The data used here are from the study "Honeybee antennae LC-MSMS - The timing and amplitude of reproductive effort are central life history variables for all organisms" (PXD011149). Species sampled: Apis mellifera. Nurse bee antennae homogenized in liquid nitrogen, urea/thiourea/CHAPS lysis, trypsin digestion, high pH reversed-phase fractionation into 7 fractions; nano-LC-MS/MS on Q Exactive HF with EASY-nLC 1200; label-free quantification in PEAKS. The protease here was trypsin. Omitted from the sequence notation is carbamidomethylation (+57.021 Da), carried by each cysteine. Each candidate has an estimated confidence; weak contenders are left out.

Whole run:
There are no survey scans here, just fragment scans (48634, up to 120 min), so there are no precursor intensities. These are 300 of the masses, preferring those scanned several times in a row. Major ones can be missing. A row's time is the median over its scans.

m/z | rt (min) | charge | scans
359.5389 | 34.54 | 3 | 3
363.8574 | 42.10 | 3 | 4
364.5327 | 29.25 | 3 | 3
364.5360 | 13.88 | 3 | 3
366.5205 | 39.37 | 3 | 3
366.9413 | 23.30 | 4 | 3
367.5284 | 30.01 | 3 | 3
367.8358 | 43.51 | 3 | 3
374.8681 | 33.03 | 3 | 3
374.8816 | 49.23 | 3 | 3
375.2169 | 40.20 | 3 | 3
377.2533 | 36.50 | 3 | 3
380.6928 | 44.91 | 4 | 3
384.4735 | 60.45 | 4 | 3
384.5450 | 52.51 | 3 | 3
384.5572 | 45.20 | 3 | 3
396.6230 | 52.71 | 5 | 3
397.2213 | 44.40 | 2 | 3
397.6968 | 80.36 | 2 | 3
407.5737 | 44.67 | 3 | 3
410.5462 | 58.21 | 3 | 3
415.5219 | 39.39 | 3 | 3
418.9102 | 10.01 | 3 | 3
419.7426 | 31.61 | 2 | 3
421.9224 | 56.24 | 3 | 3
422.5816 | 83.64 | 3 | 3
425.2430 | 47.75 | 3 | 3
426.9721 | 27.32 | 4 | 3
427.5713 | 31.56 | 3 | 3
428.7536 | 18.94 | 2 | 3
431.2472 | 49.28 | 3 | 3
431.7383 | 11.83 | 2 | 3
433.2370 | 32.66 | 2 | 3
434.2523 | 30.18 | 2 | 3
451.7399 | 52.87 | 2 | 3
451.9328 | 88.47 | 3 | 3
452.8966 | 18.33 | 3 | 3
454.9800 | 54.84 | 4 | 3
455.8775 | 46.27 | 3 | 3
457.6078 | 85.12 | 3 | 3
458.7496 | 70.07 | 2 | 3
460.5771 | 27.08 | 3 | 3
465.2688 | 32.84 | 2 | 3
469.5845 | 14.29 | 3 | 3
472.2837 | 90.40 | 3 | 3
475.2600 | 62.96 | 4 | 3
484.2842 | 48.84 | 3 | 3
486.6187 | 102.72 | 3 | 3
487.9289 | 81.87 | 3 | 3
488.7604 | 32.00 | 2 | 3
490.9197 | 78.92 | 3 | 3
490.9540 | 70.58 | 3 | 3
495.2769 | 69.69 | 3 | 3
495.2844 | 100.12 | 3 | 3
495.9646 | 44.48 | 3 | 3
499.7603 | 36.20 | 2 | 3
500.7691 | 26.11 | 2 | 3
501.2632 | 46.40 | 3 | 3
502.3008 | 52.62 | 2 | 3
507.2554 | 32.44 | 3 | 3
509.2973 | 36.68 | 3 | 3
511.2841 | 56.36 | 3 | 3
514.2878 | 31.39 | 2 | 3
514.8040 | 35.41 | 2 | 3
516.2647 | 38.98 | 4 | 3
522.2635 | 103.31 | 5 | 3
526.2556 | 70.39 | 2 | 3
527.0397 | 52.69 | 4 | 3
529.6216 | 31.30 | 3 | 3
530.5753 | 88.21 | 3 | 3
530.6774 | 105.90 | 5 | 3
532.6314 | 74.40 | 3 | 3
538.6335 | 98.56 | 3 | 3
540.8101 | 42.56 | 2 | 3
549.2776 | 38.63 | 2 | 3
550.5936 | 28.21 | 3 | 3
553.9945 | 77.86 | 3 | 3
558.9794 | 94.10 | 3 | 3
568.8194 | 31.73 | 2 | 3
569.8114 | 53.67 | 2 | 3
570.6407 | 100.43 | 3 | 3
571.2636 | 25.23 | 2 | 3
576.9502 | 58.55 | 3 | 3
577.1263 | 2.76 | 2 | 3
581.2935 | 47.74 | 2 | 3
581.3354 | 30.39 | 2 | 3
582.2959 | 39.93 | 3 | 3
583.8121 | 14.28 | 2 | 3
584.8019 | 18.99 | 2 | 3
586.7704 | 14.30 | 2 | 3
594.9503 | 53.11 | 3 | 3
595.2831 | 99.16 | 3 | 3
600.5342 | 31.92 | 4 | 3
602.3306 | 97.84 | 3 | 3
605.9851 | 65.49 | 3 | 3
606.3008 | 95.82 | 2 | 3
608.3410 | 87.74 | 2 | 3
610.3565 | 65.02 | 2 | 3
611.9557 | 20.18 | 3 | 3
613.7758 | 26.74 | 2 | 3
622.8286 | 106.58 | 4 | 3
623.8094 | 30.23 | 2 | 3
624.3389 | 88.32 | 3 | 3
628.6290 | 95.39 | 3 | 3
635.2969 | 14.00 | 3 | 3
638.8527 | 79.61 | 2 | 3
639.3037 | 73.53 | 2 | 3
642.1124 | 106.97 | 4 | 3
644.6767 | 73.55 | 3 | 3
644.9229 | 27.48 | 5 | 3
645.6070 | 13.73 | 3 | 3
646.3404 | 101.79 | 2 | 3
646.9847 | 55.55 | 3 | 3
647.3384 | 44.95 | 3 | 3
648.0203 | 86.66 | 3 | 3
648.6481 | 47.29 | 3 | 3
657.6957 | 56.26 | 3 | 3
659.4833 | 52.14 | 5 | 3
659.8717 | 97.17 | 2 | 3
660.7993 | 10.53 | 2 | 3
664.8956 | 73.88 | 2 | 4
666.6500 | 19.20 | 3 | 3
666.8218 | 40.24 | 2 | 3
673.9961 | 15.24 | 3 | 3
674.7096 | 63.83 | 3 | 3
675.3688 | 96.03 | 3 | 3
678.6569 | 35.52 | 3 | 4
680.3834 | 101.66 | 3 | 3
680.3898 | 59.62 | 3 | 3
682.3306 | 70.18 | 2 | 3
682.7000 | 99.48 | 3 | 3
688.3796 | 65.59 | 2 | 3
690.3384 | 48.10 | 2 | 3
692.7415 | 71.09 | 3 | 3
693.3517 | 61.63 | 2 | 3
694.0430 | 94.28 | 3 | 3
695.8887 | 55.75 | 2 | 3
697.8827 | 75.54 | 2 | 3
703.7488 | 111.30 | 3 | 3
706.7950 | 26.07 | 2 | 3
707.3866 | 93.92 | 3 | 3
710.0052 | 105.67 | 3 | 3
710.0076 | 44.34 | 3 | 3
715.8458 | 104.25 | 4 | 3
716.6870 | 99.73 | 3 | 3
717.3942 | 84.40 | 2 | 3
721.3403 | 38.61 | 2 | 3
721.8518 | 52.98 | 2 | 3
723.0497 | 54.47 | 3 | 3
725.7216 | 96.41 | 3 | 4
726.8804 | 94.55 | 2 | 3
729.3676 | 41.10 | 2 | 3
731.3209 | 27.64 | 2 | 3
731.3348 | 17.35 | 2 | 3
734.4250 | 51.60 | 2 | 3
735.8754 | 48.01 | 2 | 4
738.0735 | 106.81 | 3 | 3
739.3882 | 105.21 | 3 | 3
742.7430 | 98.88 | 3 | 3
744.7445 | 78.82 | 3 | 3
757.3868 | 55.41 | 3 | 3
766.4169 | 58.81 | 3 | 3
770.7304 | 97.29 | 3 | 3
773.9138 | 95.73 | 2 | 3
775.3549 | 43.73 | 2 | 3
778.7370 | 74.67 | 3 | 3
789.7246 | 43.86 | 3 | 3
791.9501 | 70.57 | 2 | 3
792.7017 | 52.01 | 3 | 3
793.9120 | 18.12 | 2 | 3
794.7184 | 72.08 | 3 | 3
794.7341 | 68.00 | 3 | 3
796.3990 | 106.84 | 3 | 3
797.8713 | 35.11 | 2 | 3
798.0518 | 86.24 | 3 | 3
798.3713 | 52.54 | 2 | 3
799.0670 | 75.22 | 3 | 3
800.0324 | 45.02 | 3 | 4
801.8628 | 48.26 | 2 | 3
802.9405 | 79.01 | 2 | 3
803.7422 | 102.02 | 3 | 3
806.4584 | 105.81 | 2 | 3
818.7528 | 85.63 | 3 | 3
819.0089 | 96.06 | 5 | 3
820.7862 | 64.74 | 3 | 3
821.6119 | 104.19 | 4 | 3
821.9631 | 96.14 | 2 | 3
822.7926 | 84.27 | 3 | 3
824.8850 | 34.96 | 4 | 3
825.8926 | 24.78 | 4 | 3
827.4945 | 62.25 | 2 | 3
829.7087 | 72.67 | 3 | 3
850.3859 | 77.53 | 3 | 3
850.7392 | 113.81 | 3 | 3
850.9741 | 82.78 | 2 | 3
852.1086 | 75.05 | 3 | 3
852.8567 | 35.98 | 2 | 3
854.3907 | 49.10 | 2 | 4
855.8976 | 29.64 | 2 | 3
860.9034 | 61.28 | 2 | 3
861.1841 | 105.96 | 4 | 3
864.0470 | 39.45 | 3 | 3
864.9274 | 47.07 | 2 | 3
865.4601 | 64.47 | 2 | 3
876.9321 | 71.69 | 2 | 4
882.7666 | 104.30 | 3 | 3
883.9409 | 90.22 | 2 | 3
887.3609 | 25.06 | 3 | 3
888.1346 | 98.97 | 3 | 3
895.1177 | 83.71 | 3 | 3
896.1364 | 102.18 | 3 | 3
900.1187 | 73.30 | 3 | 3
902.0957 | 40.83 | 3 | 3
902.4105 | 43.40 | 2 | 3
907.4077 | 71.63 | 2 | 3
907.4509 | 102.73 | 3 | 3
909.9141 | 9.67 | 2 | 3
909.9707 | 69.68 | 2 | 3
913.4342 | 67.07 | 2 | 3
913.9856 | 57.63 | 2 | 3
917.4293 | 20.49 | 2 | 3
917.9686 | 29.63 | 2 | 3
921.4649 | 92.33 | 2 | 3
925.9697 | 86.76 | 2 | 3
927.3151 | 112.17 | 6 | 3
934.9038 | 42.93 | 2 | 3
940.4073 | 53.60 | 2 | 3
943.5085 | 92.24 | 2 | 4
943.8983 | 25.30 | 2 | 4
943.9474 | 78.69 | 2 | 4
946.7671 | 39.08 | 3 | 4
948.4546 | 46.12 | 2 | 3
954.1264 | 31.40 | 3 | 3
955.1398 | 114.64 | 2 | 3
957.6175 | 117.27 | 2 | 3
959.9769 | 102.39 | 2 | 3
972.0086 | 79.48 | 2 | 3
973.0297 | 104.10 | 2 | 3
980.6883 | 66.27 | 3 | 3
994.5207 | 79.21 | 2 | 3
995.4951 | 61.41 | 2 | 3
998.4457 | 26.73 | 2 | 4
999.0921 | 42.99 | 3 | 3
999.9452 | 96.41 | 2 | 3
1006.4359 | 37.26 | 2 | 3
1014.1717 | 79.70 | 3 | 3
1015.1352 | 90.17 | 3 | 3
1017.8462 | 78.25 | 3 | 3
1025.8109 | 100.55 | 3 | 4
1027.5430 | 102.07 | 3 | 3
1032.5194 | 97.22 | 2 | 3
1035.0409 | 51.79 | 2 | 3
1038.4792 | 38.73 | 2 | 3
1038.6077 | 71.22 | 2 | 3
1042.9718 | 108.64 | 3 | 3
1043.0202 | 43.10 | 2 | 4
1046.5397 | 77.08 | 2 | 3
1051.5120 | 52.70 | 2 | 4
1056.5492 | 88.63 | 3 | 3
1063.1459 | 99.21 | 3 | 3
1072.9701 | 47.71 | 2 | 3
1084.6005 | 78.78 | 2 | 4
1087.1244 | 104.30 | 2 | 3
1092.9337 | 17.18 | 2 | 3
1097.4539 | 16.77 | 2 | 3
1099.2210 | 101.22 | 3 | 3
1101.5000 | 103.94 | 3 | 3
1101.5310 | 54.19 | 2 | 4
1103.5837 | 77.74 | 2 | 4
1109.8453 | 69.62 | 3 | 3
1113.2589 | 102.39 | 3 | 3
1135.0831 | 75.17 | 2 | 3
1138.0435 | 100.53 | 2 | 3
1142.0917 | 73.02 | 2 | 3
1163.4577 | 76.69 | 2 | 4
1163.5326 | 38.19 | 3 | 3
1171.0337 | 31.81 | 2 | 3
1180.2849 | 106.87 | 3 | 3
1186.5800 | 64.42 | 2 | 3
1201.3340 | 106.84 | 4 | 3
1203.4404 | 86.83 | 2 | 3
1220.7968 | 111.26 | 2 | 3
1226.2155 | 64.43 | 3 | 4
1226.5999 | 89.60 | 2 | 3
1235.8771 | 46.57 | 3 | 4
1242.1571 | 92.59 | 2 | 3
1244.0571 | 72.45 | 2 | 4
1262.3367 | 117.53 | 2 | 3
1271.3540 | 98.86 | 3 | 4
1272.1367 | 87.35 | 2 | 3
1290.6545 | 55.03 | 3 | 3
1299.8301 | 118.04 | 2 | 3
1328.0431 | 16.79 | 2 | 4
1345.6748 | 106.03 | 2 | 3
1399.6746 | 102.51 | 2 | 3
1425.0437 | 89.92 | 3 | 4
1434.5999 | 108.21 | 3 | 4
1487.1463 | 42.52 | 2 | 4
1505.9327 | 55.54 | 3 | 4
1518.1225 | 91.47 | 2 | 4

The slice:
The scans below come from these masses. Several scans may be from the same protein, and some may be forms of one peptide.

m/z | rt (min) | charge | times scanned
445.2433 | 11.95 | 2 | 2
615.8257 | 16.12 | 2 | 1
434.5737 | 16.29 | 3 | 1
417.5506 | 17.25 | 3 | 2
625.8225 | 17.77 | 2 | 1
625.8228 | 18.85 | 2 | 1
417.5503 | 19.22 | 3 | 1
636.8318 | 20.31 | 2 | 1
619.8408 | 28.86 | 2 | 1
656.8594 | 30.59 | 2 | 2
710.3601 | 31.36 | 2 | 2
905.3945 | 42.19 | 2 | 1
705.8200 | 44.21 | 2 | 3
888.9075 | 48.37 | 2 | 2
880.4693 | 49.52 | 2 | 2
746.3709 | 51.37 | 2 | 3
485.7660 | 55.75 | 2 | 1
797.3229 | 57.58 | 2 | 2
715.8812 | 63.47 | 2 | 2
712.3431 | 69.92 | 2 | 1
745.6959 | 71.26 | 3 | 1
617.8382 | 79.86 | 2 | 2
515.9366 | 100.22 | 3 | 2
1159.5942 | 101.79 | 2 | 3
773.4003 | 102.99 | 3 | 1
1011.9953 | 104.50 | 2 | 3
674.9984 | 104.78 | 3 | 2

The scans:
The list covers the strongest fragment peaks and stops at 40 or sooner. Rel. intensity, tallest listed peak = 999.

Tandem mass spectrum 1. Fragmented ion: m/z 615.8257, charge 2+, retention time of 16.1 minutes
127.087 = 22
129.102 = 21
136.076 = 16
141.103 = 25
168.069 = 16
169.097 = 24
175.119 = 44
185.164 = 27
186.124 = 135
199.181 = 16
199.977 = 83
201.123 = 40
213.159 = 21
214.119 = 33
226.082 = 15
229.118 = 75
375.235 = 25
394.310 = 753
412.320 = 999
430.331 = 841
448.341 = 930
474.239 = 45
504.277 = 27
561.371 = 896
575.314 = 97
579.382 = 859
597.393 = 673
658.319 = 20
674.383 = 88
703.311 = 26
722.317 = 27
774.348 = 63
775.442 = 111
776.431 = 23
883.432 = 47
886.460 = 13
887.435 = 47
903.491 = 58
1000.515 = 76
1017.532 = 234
Potential peptides:
1. NVNQTVAETVR (prob. 90%)
Assigned peaks:
175.119: y1
186.124: a2
214.119: b2
375.235: y3
504.277: y4
575.314: y5
674.383: y6
886.460: y8-NH3
903.491: y8
1017.532: y9

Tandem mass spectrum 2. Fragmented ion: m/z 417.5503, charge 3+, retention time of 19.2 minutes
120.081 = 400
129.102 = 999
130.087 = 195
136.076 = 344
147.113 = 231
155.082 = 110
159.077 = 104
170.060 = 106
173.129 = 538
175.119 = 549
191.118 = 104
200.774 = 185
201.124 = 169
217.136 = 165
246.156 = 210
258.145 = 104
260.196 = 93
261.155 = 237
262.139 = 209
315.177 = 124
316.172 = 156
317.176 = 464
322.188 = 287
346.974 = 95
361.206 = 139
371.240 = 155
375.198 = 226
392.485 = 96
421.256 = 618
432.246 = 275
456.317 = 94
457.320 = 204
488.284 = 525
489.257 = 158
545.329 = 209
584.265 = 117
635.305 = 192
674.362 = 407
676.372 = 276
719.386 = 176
Potential peptides:
1. EAGKTDEVVFR (prob. 90%)
Assigned peaks:
120.081: immonium F
175.119: y1
322.188: y2
421.256: y3
584.265: b6-H2O

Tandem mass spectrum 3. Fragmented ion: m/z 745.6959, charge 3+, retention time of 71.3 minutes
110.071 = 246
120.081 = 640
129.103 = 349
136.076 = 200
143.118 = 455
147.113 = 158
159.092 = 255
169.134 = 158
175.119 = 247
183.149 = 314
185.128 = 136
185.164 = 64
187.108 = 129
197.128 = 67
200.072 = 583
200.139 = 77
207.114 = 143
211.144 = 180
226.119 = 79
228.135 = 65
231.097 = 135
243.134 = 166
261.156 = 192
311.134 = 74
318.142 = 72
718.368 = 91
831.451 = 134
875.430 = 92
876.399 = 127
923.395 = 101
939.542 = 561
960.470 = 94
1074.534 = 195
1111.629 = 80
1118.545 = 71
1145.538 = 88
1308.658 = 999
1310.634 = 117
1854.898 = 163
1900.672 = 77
Potential peptides:
1. FSTEAWDATDTAPFHAIINK (prob. 60%)
Assigned peaks:
110.071: immonium H
120.081: immonium F
129.103: y1-H2O
147.113: y1
159.092: immonium W
207.114: a2
261.156: y2
318.142: b3-H2O
939.542: y8
1111.629: y10

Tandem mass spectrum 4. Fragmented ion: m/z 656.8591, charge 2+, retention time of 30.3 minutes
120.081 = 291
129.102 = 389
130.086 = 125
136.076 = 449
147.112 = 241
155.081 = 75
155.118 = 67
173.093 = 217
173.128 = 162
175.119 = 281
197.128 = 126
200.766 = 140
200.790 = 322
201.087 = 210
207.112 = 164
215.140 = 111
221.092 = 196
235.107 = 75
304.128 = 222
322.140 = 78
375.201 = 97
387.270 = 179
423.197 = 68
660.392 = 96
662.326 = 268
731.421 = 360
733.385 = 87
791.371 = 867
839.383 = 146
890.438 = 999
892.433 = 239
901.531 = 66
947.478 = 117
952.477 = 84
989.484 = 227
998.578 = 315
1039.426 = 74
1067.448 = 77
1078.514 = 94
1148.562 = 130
Potential peptides:
1. AENPGIAVTEIAK (prob. 99%)
Assigned peaks:
129.102: y1-H2O
130.086: y1-NH3
147.112: y1
173.093: a2
201.087: b2
660.392: y6
731.421: y7
901.531: y9
998.578: y10
Likely interfering peptide: YGTVVECDIVR/2 at m/z 655.83, with y1 175.119, b2 221.092, b3 322.140, y3 387.270, y5 662.326, y6 791.371, y7 890.438

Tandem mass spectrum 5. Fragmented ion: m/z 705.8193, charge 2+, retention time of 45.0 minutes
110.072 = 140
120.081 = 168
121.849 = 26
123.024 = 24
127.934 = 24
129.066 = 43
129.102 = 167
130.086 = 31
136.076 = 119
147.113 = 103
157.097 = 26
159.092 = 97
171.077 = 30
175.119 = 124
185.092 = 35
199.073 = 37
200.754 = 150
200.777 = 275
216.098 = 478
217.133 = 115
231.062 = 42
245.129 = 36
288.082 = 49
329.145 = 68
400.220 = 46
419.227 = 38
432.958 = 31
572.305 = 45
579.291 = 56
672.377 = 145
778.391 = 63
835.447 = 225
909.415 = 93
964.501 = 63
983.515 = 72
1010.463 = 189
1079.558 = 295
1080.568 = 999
Potential peptides:
1. DDGLTMAQEFQR (prob. 99%)
Assigned peaks:
120.081: immonium F
175.119: y1
231.062: b2
288.082: b3
579.291: y4
778.391: y6
909.415: y7
1010.463: y8

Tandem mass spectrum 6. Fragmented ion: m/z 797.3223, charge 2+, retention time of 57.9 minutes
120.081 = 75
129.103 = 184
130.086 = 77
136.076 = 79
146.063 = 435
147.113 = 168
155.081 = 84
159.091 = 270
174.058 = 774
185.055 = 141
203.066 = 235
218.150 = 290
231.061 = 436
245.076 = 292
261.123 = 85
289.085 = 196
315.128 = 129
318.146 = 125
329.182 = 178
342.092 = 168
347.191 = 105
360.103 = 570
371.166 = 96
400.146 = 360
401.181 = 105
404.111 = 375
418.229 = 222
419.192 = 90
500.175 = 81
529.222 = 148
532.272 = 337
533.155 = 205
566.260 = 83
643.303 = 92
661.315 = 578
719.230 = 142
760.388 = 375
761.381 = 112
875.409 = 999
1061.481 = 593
Potential peptides:
1. (+42.01)-MDDEWDVENAEAK (prob. 99%)
Assigned peaks:
129.103: y1-H2O
130.086: y1-NH3
146.063: a1
147.113: y1
159.091: immonium W
174.058: b1
203.066: internal DD-CO
218.150: y2
231.061: internal DD
245.076: internal DE
289.085: b2
315.128: internal ENA
329.182: y3-H2O
342.092: internal DDE-H2O
347.191: y3
360.103: internal DDE
401.181: internal WDV
404.111: b3
418.229: y4
532.272: y5
533.155: b4
643.303: y6-H2O
661.315: y6
719.230: b5
760.388: y7
875.409: y8
1061.481: y9

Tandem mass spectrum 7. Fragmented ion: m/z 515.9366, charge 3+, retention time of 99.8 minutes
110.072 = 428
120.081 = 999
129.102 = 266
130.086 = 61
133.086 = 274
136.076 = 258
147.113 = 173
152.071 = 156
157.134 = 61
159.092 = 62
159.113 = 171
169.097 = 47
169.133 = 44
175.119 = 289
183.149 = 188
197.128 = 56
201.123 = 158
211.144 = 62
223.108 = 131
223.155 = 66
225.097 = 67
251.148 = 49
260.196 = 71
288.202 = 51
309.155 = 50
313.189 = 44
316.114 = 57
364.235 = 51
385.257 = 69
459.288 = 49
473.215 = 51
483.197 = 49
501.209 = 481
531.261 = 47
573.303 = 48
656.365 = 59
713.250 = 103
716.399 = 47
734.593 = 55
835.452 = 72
Potential peptides:
1. HSEFPLFGEELIK (prob. 90%)
Assigned peaks:
110.072: immonium H
120.081: immonium F
129.102: y1-H2O
130.086: y1-NH3
147.113: y1
183.149: internal PL-CO
211.144: internal PL
225.097: b2
260.196: y2
316.114: internal GEE
473.215: a4
483.197: b4-H2O
501.209: b4
835.452: y7

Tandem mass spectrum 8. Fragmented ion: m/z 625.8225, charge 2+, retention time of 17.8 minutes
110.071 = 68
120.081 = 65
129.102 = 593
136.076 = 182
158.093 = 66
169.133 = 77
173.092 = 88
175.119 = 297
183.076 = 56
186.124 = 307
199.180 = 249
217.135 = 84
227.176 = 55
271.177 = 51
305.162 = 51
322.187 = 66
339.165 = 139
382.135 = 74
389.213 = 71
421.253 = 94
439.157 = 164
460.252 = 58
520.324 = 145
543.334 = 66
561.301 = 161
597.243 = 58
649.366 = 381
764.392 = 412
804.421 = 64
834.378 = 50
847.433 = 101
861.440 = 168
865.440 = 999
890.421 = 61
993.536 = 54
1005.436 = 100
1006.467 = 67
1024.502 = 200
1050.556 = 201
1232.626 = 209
The same neutral mass as scan 2, at another charge. The peaks in common include that scan's y1, y2 and y3.
Potential peptides:
1. EAGKTDEVVFR (prob. 99%)
Assigned peaks:
120.081: immonium F
158.093: y1-NH3
173.092: a2
175.119: y1
183.076: b2-H2O
186.124: internal GK
305.162: y2-NH3
322.187: y2
421.253: y3
520.324: y4
561.301: y10++
649.366: y5
764.392: y6
847.433: y7-H2O
865.440: y7
993.536: y8
1050.556: y9

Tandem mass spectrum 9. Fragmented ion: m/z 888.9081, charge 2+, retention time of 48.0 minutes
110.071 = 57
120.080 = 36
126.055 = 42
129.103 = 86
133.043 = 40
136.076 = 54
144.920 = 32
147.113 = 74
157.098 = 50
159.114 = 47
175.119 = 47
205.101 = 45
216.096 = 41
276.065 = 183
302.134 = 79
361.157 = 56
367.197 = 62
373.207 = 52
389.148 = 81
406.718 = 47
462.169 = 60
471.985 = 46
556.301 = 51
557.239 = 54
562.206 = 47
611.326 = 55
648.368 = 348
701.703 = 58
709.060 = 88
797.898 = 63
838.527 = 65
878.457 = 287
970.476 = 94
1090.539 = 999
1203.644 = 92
Potential peptides:
1. TMQSCMVQYPALYGK (prob. 60%)
Assigned peaks:
129.103: y1-H2O
133.043: immonium C(cam)
136.076: immonium Y
147.113: y1
205.101: a2
361.157: b3
367.197: y3
648.368: y6

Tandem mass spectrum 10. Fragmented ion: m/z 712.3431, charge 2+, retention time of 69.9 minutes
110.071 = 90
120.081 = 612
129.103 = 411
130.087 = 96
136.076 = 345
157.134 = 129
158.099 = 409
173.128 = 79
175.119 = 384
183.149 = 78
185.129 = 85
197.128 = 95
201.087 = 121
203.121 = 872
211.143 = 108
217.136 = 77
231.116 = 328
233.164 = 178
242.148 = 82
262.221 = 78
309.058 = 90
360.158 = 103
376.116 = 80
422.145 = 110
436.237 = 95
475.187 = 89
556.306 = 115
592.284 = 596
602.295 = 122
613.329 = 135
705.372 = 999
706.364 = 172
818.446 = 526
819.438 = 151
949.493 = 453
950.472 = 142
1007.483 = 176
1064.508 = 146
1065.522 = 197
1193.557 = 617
Potential peptides:
1. MVEDMILSMAQR (prob. 99%)
Assigned peaks:
175.119: y1
203.121: a2
231.116: b2
360.158: b3
376.116: internal EDM
475.187: b4
592.284: y5
705.372: y6
818.446: y7
949.493: y8
1064.508: y9
1193.557: y10

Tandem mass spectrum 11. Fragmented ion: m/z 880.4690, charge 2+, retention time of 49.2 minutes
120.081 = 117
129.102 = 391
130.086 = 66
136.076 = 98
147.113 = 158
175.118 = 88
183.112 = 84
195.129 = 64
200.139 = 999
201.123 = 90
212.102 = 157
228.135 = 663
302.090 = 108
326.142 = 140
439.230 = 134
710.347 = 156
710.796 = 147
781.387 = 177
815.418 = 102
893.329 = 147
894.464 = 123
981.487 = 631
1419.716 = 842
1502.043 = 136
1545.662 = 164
Potential peptides:
1. NILPNNISIAGQNTYK (prob. 90%)
Assigned peaks:
129.102: y1-H2O
130.086: y1-NH3
136.076: immonium Y
147.113: y1
183.112: internal IS-H2O
200.139: a2
201.123: internal IS
212.102: internal PN
228.135: b2
439.230: y8-NH3++
710.347: y6
781.387: y7
894.464: y8
981.487: y9
1419.716: y13

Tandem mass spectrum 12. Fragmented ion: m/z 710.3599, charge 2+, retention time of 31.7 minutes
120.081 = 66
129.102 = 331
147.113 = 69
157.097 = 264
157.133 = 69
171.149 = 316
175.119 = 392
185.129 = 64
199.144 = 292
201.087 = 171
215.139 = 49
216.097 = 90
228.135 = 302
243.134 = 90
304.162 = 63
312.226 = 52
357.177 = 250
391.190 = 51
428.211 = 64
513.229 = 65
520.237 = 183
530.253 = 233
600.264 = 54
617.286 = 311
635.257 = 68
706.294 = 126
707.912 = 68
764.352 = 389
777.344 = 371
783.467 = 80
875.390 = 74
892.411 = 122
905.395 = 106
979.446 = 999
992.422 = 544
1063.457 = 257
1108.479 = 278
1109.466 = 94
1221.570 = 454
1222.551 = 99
Potential peptides:
1. VVLESQFSPEER (prob. 99%)
Assigned peaks:
120.081: immonium F
171.149: a2
175.119: y1
199.144: b2
215.139: internal LE-CO
216.097: internal SQ
243.134: internal LE
304.162: y2
312.226: b3
513.229: y4-NH3
530.253: y4
600.264: y5-NH3
617.286: y5
764.352: y6
875.390: y7-NH3
892.411: y7
979.446: y8
1108.479: y9
1221.570: y10

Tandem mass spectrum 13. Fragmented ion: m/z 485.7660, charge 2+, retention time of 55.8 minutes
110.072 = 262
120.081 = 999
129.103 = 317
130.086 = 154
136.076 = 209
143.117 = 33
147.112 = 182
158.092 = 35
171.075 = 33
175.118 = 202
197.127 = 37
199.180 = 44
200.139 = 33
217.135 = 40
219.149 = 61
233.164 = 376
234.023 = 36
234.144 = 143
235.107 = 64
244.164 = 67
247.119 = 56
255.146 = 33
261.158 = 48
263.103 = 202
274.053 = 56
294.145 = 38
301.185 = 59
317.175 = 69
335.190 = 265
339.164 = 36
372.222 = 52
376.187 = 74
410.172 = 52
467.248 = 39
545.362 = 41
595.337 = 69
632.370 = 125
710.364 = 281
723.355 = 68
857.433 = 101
Potential peptides:
1. LFDFITSK (prob. 99%)
Assigned peaks:
120.081: immonium F
129.103: y1-H2O
130.086: y1-NH3
147.112: y1
233.164: a2
234.144: y2
235.107: internal FD-CO
261.158: b2
263.103: internal FD
317.175: y3-H2O
335.190: y3
376.187: b3
410.172: internal FDF
595.337: y5
710.364: y6
857.433: y7

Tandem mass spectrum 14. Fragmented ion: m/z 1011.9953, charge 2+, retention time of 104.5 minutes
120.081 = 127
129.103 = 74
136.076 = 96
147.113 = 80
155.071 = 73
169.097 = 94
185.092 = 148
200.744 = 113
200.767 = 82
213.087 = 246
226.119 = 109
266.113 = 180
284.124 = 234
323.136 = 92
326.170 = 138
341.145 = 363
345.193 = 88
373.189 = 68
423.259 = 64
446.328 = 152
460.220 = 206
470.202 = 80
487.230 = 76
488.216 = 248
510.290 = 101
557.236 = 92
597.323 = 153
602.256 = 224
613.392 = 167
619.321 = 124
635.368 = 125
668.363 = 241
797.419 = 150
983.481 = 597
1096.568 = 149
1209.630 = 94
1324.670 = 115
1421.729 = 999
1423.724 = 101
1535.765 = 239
Potential peptides:
1. DPAGFNPDLIWEASSYLK (prob. 99%)
Assigned peaks:
120.081: immonium F
129.103: y1-H2O
136.076: immonium Y
147.113: y1
169.097: internal PA
185.092: a2
213.087: b2
226.119: internal PAG
266.113: b3-H2O
284.124: b3
323.136: b4-H2O
326.170: internal PDL
341.145: b4
373.189: internal PAGF
423.259: y3
460.220: a5
470.202: b5-H2O
487.230: internal PAGFN
488.216: b5
510.290: y4
597.323: y5
602.256: b6
668.363: y6
983.481: y8
1096.568: y9
1324.670: y11
1421.729: y12
1535.765: y13

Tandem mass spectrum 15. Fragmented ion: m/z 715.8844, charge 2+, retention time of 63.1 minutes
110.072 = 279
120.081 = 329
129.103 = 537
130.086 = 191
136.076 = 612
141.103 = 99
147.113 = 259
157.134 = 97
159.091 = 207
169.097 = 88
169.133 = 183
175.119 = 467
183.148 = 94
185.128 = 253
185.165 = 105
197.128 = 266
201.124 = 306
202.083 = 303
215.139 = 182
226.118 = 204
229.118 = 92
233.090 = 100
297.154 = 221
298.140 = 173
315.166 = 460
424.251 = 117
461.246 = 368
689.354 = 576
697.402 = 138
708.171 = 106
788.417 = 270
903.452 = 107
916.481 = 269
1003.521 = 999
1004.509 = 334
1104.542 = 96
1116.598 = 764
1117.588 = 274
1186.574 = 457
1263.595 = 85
Potential peptides:
1. NSILSQVLDQSAR (prob. 99%)
Assigned peaks:
175.119: y1
201.124: internal SI
202.083: b2
229.118: internal LD
297.154: b3-H2O
298.140: b3-NH3
315.166: b3
461.246: y4
689.354: y6
788.417: y7
916.481: y8
1003.521: y9
1116.598: y10

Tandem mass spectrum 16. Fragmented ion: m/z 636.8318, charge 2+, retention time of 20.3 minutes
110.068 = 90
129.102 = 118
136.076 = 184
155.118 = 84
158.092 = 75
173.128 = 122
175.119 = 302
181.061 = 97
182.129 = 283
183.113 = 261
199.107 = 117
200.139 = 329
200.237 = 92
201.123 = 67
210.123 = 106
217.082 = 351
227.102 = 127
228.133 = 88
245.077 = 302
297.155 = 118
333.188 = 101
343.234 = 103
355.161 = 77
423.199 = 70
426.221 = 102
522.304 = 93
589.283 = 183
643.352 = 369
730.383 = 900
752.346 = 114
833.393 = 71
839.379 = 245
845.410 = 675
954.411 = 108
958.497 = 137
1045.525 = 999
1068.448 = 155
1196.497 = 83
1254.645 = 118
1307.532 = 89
Potential peptides:
1. QVSIDSPNVTGR (prob. 99%)
Assigned peaks:
158.092: y1-NH3
173.128: internal SI-CO
175.119: y1
183.113: internal SI-H2O
200.139: a2
201.123: internal SI
210.123: b2-H2O
228.133: b2
297.155: b3-H2O
333.188: y3
643.352: y6
730.383: y7
845.410: y8
958.497: y9
1045.525: y10

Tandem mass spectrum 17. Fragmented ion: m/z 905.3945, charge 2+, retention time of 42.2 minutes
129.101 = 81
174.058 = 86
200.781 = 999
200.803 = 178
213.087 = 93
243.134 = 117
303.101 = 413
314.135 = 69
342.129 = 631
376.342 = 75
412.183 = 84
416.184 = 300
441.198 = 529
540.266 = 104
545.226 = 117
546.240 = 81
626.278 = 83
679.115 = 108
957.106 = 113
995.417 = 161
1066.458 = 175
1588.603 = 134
Potential peptides:
1. (+42.01)-MELEQAATQSNSDSEK (prob. 90%)
Assigned peaks:
129.101: y1-H2O
174.058: b1
303.101: b2
416.184: b3
545.226: b4
995.417: y9
1066.458: y10

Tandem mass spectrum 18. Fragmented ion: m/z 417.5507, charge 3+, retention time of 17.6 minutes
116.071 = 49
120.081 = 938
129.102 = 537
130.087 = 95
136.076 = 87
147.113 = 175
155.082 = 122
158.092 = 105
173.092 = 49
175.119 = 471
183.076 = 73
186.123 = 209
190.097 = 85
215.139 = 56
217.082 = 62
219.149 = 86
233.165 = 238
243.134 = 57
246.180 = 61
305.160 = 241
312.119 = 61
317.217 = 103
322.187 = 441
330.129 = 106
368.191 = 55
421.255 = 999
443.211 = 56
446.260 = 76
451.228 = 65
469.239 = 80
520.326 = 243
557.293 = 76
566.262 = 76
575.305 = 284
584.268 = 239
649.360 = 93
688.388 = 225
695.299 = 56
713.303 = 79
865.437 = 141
The same neutral mass as scan 8, in a different charge state and at about the same time. The peaks in common include that scan's y1, y2, y3, y4, y5 and y7.
Potential peptides:
1. EAGKTDEVVFR (prob. 99%)
Assigned peaks:
120.081: immonium F
158.092: y1-NH3
173.092: a2
175.119: y1
183.076: b2-H2O
186.123: internal GK
217.082: internal TD
305.160: y2-NH3
322.187: y2
368.191: b4-H2O
421.255: y3
443.211: internal DEVV
469.239: b5-H2O
520.326: y4
584.268: b6-H2O
649.360: y5
713.303: b7-H2O
865.437: y7

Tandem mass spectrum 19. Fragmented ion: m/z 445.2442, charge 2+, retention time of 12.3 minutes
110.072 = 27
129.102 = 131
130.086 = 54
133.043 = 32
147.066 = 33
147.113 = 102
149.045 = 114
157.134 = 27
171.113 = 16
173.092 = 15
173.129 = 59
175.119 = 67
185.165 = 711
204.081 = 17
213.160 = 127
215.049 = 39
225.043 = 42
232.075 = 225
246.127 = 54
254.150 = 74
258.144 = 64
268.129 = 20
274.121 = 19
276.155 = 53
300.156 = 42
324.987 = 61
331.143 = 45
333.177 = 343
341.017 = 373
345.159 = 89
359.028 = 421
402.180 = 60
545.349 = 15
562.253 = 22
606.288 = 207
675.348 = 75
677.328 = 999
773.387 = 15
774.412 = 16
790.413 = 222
Potential peptides:
1. VIACIGEK (prob. 99%)
Assigned peaks:
129.102: y1-H2O
130.086: y1-NH3
133.043: immonium C(cam)
147.113: y1
171.113: internal IG
185.165: a2
204.081: internal AC-CO
213.160: b2
232.075: internal AC
246.127: internal CI-CO
258.144: y2-H2O
274.121: internal CI
276.155: y2
300.156: internal IGE
331.143: internal CIG
333.177: y3
345.159: internal IAC
402.180: internal ACIG
606.288: y5
677.328: y6
773.387: y7-NH3
790.413: y7

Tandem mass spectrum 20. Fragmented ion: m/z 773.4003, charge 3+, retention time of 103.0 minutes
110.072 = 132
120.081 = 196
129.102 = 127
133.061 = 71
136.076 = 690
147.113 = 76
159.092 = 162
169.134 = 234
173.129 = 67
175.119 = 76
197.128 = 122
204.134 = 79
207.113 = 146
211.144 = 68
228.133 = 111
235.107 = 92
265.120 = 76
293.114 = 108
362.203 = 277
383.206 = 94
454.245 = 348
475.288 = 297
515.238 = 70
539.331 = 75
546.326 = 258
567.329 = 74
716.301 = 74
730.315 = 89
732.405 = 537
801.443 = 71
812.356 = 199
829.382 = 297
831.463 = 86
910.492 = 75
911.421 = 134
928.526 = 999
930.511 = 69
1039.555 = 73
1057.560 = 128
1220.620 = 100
Potential peptides:
1. INSWDNVVVAYEPVWAIGTGK (prob. 99%)
Assigned peaks:
129.102: y1-H2O
136.076: immonium Y
147.113: y1
159.092: immonium W
169.134: internal PV-CO
197.128: internal PV
204.134: y2
207.113: internal AY-CO
228.133: b2
235.107: internal AY
265.120: internal YE-CO
293.114: internal YE
362.203: y4
383.206: internal PVW
454.245: internal PVWA
475.288: y5
546.326: y6
567.329: internal PVWAI
730.315: b6
732.405: y7
812.356: b7-NH3
829.382: b7
831.463: y8
911.421: b8-NH3
928.526: y9
1039.555: y10-H2O
1057.560: y10
1220.620: y11

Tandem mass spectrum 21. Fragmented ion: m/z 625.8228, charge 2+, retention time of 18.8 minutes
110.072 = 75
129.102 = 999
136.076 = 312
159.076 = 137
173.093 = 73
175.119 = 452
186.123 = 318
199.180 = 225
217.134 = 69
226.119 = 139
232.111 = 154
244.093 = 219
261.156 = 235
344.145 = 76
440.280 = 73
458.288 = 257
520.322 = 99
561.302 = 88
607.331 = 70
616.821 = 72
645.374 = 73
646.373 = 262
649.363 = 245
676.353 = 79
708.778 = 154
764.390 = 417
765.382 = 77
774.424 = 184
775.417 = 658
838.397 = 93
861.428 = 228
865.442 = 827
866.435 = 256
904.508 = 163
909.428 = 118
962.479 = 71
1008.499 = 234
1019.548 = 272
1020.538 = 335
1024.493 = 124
Same precursor as scan 8. The peaks in common include scan 8's y1, y4, y5, y6, y7 and y10++.
Potential peptides:
1. EAGKTDEVVFR (prob. 99%)
Assigned peaks:
173.093: a2
175.119: y1
344.145: internal DEV
520.322: y4
561.302: y10++
616.821: precursor-H2O++
649.363: y5
764.390: y6
865.442: y7

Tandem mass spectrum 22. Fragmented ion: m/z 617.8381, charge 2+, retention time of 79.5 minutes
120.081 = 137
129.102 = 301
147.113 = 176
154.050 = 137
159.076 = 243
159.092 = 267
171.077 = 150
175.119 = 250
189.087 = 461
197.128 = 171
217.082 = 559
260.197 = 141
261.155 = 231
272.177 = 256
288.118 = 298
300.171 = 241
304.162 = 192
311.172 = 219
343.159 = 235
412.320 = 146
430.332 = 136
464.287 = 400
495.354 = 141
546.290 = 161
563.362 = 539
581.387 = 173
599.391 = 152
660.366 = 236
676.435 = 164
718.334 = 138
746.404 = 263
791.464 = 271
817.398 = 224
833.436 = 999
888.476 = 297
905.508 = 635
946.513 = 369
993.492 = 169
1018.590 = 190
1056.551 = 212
Potential peptides:
1. SEINDIVGFLK (prob. 99%)
Assigned peaks:
120.081: immonium F
129.102: y1-H2O
147.113: y1
189.087: a2
217.082: b2
260.197: y2
343.159: internal IND
464.287: y4
676.435: y6
791.464: y7
888.476: y8-NH3
905.508: y8
1018.590: y9

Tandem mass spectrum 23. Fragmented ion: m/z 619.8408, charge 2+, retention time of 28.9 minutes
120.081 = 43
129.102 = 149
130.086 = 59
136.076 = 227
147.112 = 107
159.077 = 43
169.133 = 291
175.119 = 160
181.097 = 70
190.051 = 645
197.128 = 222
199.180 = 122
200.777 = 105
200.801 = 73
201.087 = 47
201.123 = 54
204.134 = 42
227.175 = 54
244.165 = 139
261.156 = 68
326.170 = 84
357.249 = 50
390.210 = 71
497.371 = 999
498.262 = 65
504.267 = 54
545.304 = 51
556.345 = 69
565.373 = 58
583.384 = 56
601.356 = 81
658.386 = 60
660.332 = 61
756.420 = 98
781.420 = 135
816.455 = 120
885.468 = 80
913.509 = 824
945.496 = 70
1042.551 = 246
Potential peptides:
1. PVEPGTLEQLR (prob. 99%)
Assigned peaks:
169.133: a2
175.119: y1
197.128: b2
326.170: b3
545.304: y4
658.386: y5
816.455: y7
913.509: y8
1042.551: y9

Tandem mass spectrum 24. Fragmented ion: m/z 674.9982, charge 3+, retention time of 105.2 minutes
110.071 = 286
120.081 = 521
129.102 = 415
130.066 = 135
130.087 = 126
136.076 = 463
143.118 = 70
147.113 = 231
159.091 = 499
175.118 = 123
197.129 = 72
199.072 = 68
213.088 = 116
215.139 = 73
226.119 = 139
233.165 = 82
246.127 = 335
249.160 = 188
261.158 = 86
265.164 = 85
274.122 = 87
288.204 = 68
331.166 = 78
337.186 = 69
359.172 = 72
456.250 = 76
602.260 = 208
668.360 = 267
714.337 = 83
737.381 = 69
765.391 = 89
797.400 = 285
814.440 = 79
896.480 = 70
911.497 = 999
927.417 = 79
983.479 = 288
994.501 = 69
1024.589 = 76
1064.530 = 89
Same neutral mass as scan 14, in a different charge state. Recurring here: that scan's b2, b6, y1, y6 and y8.
Potential peptides:
1. DPAGFNPDLIWEASSYLK (prob. 90%)
Assigned peaks:
120.081: immonium F
129.102: y1-H2O
130.087: y1-NH3
136.076: immonium Y
147.113: y1
159.091: immonium W
213.088: b2
226.119: internal PAG
359.172: internal FNP
602.260: b6
668.360: y6
797.400: y7
927.417: b9
983.479: y8

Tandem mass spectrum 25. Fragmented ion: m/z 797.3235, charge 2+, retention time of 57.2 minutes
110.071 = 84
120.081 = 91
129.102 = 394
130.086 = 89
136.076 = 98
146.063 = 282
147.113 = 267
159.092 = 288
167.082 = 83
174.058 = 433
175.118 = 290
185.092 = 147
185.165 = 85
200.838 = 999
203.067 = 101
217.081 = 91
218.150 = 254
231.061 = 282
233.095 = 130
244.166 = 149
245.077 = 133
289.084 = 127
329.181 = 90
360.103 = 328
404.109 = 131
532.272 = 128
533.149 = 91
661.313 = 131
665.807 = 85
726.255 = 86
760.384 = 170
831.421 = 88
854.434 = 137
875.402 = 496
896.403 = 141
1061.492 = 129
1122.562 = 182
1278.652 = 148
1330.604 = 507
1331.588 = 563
The same precursor as scan 6. Shared peaks include scan 6's b4, y1, y2, y5, y6, y7, y8 and y9.
Potential peptides:
1. (+42.01)-MDDEWDVENAEAK (prob. 99%)
Assigned peaks:
129.102: y1-H2O
130.086: y1-NH3
146.063: a1
147.113: y1
159.092: immonium W
174.058: b1
218.150: y2
289.084: b2
329.181: y3-H2O
360.103: internal DDE
404.109: b3
532.272: y5
533.149: b4
661.313: y6
760.384: y7
875.402: y8
1061.492: y9

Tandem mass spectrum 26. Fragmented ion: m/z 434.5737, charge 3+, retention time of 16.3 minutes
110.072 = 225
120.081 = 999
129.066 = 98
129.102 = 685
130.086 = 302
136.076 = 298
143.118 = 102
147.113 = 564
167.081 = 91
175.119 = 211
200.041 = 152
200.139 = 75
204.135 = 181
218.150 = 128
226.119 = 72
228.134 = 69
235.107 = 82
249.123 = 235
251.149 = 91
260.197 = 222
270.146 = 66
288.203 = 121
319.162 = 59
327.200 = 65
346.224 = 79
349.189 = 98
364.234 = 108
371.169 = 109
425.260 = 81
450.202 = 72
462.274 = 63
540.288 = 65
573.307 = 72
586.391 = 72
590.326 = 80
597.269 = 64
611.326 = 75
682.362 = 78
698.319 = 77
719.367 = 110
Potential peptides:
1. GADKNTENLVIK (prob. 90%)
Assigned peaks:
129.066: b2
129.102: y1-H2O
130.086: y1-NH3
147.113: y1
235.107: b5-NH3++
260.197: y2
327.200: internal NLV
586.391: y5
698.319: b7-H2O

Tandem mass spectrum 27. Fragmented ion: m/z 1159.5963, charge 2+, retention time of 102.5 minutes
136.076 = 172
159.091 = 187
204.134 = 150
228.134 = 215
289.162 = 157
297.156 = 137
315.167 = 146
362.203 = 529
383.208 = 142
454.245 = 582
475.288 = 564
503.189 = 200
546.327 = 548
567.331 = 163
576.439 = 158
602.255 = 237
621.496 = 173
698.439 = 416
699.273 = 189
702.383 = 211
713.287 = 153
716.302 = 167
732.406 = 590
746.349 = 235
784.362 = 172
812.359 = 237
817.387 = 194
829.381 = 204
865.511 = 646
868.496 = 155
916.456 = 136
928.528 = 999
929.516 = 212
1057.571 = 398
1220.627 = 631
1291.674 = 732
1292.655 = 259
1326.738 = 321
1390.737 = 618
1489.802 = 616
Same neutral mass as scan 20, at another charge. The peaks in common include scan 20's y2, y4, y5, y6, y7, y9, y10 and y11.
Potential peptides:
1. INSWDNVVVAYEPVWAIGTGK (prob. 99%)
Assigned peaks:
136.076: immonium Y
159.091: immonium W
204.134: y2
228.134: b2
297.156: b3-H2O
315.167: b3
362.203: y4
383.208: internal PVW
454.245: internal PVWA
475.288: y5
503.189: internal NSWD
546.327: y6
567.331: internal PVWAI
713.287: b6-NH3
732.406: y7
812.359: b7-NH3
829.381: b7
928.528: y9
1057.571: y10
1220.627: y11
1291.674: y12
1390.737: y13
1489.802: y14

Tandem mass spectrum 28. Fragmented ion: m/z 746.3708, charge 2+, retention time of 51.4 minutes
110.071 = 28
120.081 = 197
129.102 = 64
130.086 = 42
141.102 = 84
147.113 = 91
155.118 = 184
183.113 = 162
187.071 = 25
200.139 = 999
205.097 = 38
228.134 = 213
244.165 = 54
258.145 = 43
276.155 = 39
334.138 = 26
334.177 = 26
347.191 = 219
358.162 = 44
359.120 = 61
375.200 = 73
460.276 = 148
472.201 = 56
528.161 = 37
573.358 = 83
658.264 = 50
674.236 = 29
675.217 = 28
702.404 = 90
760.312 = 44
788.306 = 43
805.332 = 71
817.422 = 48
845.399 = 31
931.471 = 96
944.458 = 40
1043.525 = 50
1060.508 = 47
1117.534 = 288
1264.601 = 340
Potential peptides:
1. NIFGENDELIAEK (prob. 99%)
Assigned peaks:
120.081: immonium F
129.102: y1-H2O
130.086: y1-NH3
147.113: y1
187.071: internal GE
200.139: a2
205.097: internal FG
228.134: b2
258.145: y2-H2O
276.155: y2
334.138: internal FGE
347.191: y3
358.162: internal DEL
359.120: internal END
375.200: b3
460.276: y4
472.201: internal NDEL
573.358: y5
702.404: y6
817.422: y7
931.471: y8
1060.508: y9
1117.534: y10
1264.601: y11

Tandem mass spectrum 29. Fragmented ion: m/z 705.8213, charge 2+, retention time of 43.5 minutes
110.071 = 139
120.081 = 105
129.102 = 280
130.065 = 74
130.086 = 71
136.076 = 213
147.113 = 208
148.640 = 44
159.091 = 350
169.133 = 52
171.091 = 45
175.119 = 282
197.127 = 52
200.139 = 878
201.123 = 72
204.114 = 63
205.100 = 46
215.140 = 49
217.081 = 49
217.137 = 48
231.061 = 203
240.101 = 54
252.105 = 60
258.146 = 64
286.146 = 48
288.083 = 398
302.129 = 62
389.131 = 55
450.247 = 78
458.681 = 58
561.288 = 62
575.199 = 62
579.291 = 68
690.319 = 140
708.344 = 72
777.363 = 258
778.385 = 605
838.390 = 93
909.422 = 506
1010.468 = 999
Same precursor as scan 5. The peaks in common include scan 5's b2, b3, y1, y4, y6, y7 and y8.
Potential peptides:
1. DDGLTMAQEFQR (prob. 99%)
Assigned peaks:
120.081: immonium F
175.119: y1
197.127: internal LT-H2O
215.140: internal LT
231.061: b2
288.083: b3
450.247: y3
579.291: y4
690.319: y5-NH3
778.385: y6
909.422: y7
1010.468: y8

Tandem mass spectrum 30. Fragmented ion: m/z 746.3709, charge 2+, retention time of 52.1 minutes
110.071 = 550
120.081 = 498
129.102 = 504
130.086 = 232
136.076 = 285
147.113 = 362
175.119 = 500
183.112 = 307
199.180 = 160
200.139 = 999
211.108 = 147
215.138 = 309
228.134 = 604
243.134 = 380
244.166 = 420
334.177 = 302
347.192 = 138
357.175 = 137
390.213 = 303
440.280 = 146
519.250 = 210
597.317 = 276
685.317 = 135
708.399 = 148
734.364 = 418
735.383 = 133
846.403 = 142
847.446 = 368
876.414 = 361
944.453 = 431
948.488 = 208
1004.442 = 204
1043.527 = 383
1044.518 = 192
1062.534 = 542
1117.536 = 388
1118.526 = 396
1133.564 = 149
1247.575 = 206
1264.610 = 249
The same precursor as scan 28. Recurring here: scan 28's b2, y1, y3, y10 and y11.
Potential peptides:
1. NIFGENDELIAEK (prob. 90%)
Assigned peaks:
120.081: immonium F
129.102: y1-H2O
130.086: y1-NH3
147.113: y1
200.139: a2
211.108: b2-NH3
228.134: b2
347.192: y3
1117.536: y10
1247.575: y11-NH3
1264.610: y11

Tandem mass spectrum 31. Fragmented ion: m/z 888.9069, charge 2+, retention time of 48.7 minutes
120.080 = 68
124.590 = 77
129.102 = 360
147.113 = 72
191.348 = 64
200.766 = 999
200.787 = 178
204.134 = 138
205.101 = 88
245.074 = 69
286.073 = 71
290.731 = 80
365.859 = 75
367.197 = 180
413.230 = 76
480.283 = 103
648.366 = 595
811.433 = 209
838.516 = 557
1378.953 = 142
Potential peptides:
1. TMQSCMVQYPALYGK (prob. 90%)
Assigned peaks:
129.102: y1-H2O
147.113: y1
204.134: y2
205.101: a2
367.197: y3
480.283: y4
648.366: y6
811.433: y7

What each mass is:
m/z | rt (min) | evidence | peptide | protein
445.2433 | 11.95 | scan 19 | VIACIGEK | Tpi
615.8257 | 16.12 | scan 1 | NVNQTVAETVR | Tpi
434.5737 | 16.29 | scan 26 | GADKNTENLVIK | Signal peptidase complex subunit 2 (A0A7M7R4J4)
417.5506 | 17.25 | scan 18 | EAGKTDEVVFR | Tpi
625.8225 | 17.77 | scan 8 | EAGKTDEVVFR | Tpi
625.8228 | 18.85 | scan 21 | EAGKTDEVVFR | Tpi
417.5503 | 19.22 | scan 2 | EAGKTDEVVFR | Tpi
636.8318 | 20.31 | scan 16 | QVSIDSPNVTGR | Uncharacterized protein LOC408643 isoform X1 (A0A7M7R4Q1)
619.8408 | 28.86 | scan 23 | PVEPGTLEQLR | Uncharacterized protein LOC408643 isoform X1 (A0A7M7R4Q1)
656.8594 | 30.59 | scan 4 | AENPGIAVTEIAK | FACT complex subunit SSRP1 (A0A7M7FYU6)
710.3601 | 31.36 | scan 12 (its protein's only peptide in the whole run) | VVLESQFSPEER | Alpha-2-macroglobulin receptor-associated protein (A0A7M7R552) (rests on one peptide)
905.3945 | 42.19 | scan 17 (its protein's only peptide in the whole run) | (+42.01)-MELEQAATQSNSDSEK | DNA topoisomerase I (A0A7M7R949) (rests on one peptide)
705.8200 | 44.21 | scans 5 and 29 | DDGLTMAQEFQR | Uncharacterized protein LOC408643 isoform X1 (A0A7M7R4Q1)
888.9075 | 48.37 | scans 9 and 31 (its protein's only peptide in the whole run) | TMQSCMVQYPALYGK | Mitochondrial intermembrane space import and assembly protein 40-B (A0A7M7GV56) (rests on one peptide)
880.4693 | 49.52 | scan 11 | NILPNNISIAGQNTYK | Tpi
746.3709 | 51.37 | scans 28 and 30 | NIFGENDELIAEK | Tpi
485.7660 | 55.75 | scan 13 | LFDFITSK | FACT complex subunit SSRP1 (A0A7M7FYU6)
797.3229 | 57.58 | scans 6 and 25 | (+42.01)-MDDEWDVENAEAK | Eukaryotic translation initiation factor 3 subunit J (A0A7M7R9P3)
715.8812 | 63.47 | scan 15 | NSILSQVLDQSAR | Programmed cell death protein 5 (A0A7M7TFV8)
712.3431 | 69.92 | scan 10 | MVEDMILSMAQR | Programmed cell death protein 5 (A0A7M7TFV8)
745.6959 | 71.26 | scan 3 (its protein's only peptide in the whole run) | FSTEAWDATDTAPFHAIINK (uncertain) | Neurochondrin homolog (A0A7M7H0B6), if the peptide is right (rests on one peptide)
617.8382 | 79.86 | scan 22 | SEINDIVGFLK | Tpi
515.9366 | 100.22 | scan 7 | HSEFPLFGEELIK | Eukaryotic translation initiation factor 3 subunit J (A0A7M7R9P3)
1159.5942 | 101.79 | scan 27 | INSWDNVVVAYEPVWAIGTGK | Tpi
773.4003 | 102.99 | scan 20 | INSWDNVVVAYEPVWAIGTGK | Tpi
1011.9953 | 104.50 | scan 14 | DPAGFNPDLIWEASSYLK | Signal peptidase complex subunit 2 (A0A7M7R4J4)
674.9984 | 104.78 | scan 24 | DPAGFNPDLIWEASSYLK | Signal peptidase complex subunit 2 (A0A7M7R4J4)

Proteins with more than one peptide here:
- Scans 1, 2, 8, 11, 18, 19, 20, 21, 22, 27, 28 and 30: 7 peptides of Triosephosphate isomerase (Tpi, A4ZXC4). These scans cover residues 18-28, 52-67, 99-111, 122-129, 134-144, 153-173 and 194-204 of its 247 residues.
- Scans 4 and 13: 2 peptides of FACT complex subunit SSRP1 (726058, A0A7M7FYU6). These scans cover residues 413-420 and 569-581 of its 728 residues.
- Scans 5, 16, 23 and 29: 3 peptides of Uncharacterized protein LOC408643 isoform X1 (408643, A0A7M7R4Q1). These scans cover residues 31-42, 252-263 and 343-353 of its 401 residues.
- Scans 6, 7 and 25: 2 peptides of Eukaryotic translation initiation factor 3 subunit J (LOC409796, A0A7M7R9P3). These scans cover residues 1-13 and 155-167 of its 236 residues.
- Scans 10 and 15: 2 peptides of Programmed cell death protein 5 (551586, A0A7M7TFV8). These scans cover residues 44-56 and 72-83 of its 127 residues.
- Scans 14, 24 and 26: 2 peptides of Signal peptidase complex subunit 2 (410218, A0A7M7R4J4). These scans cover residues 2-13 and 113-130 of its 192 residues.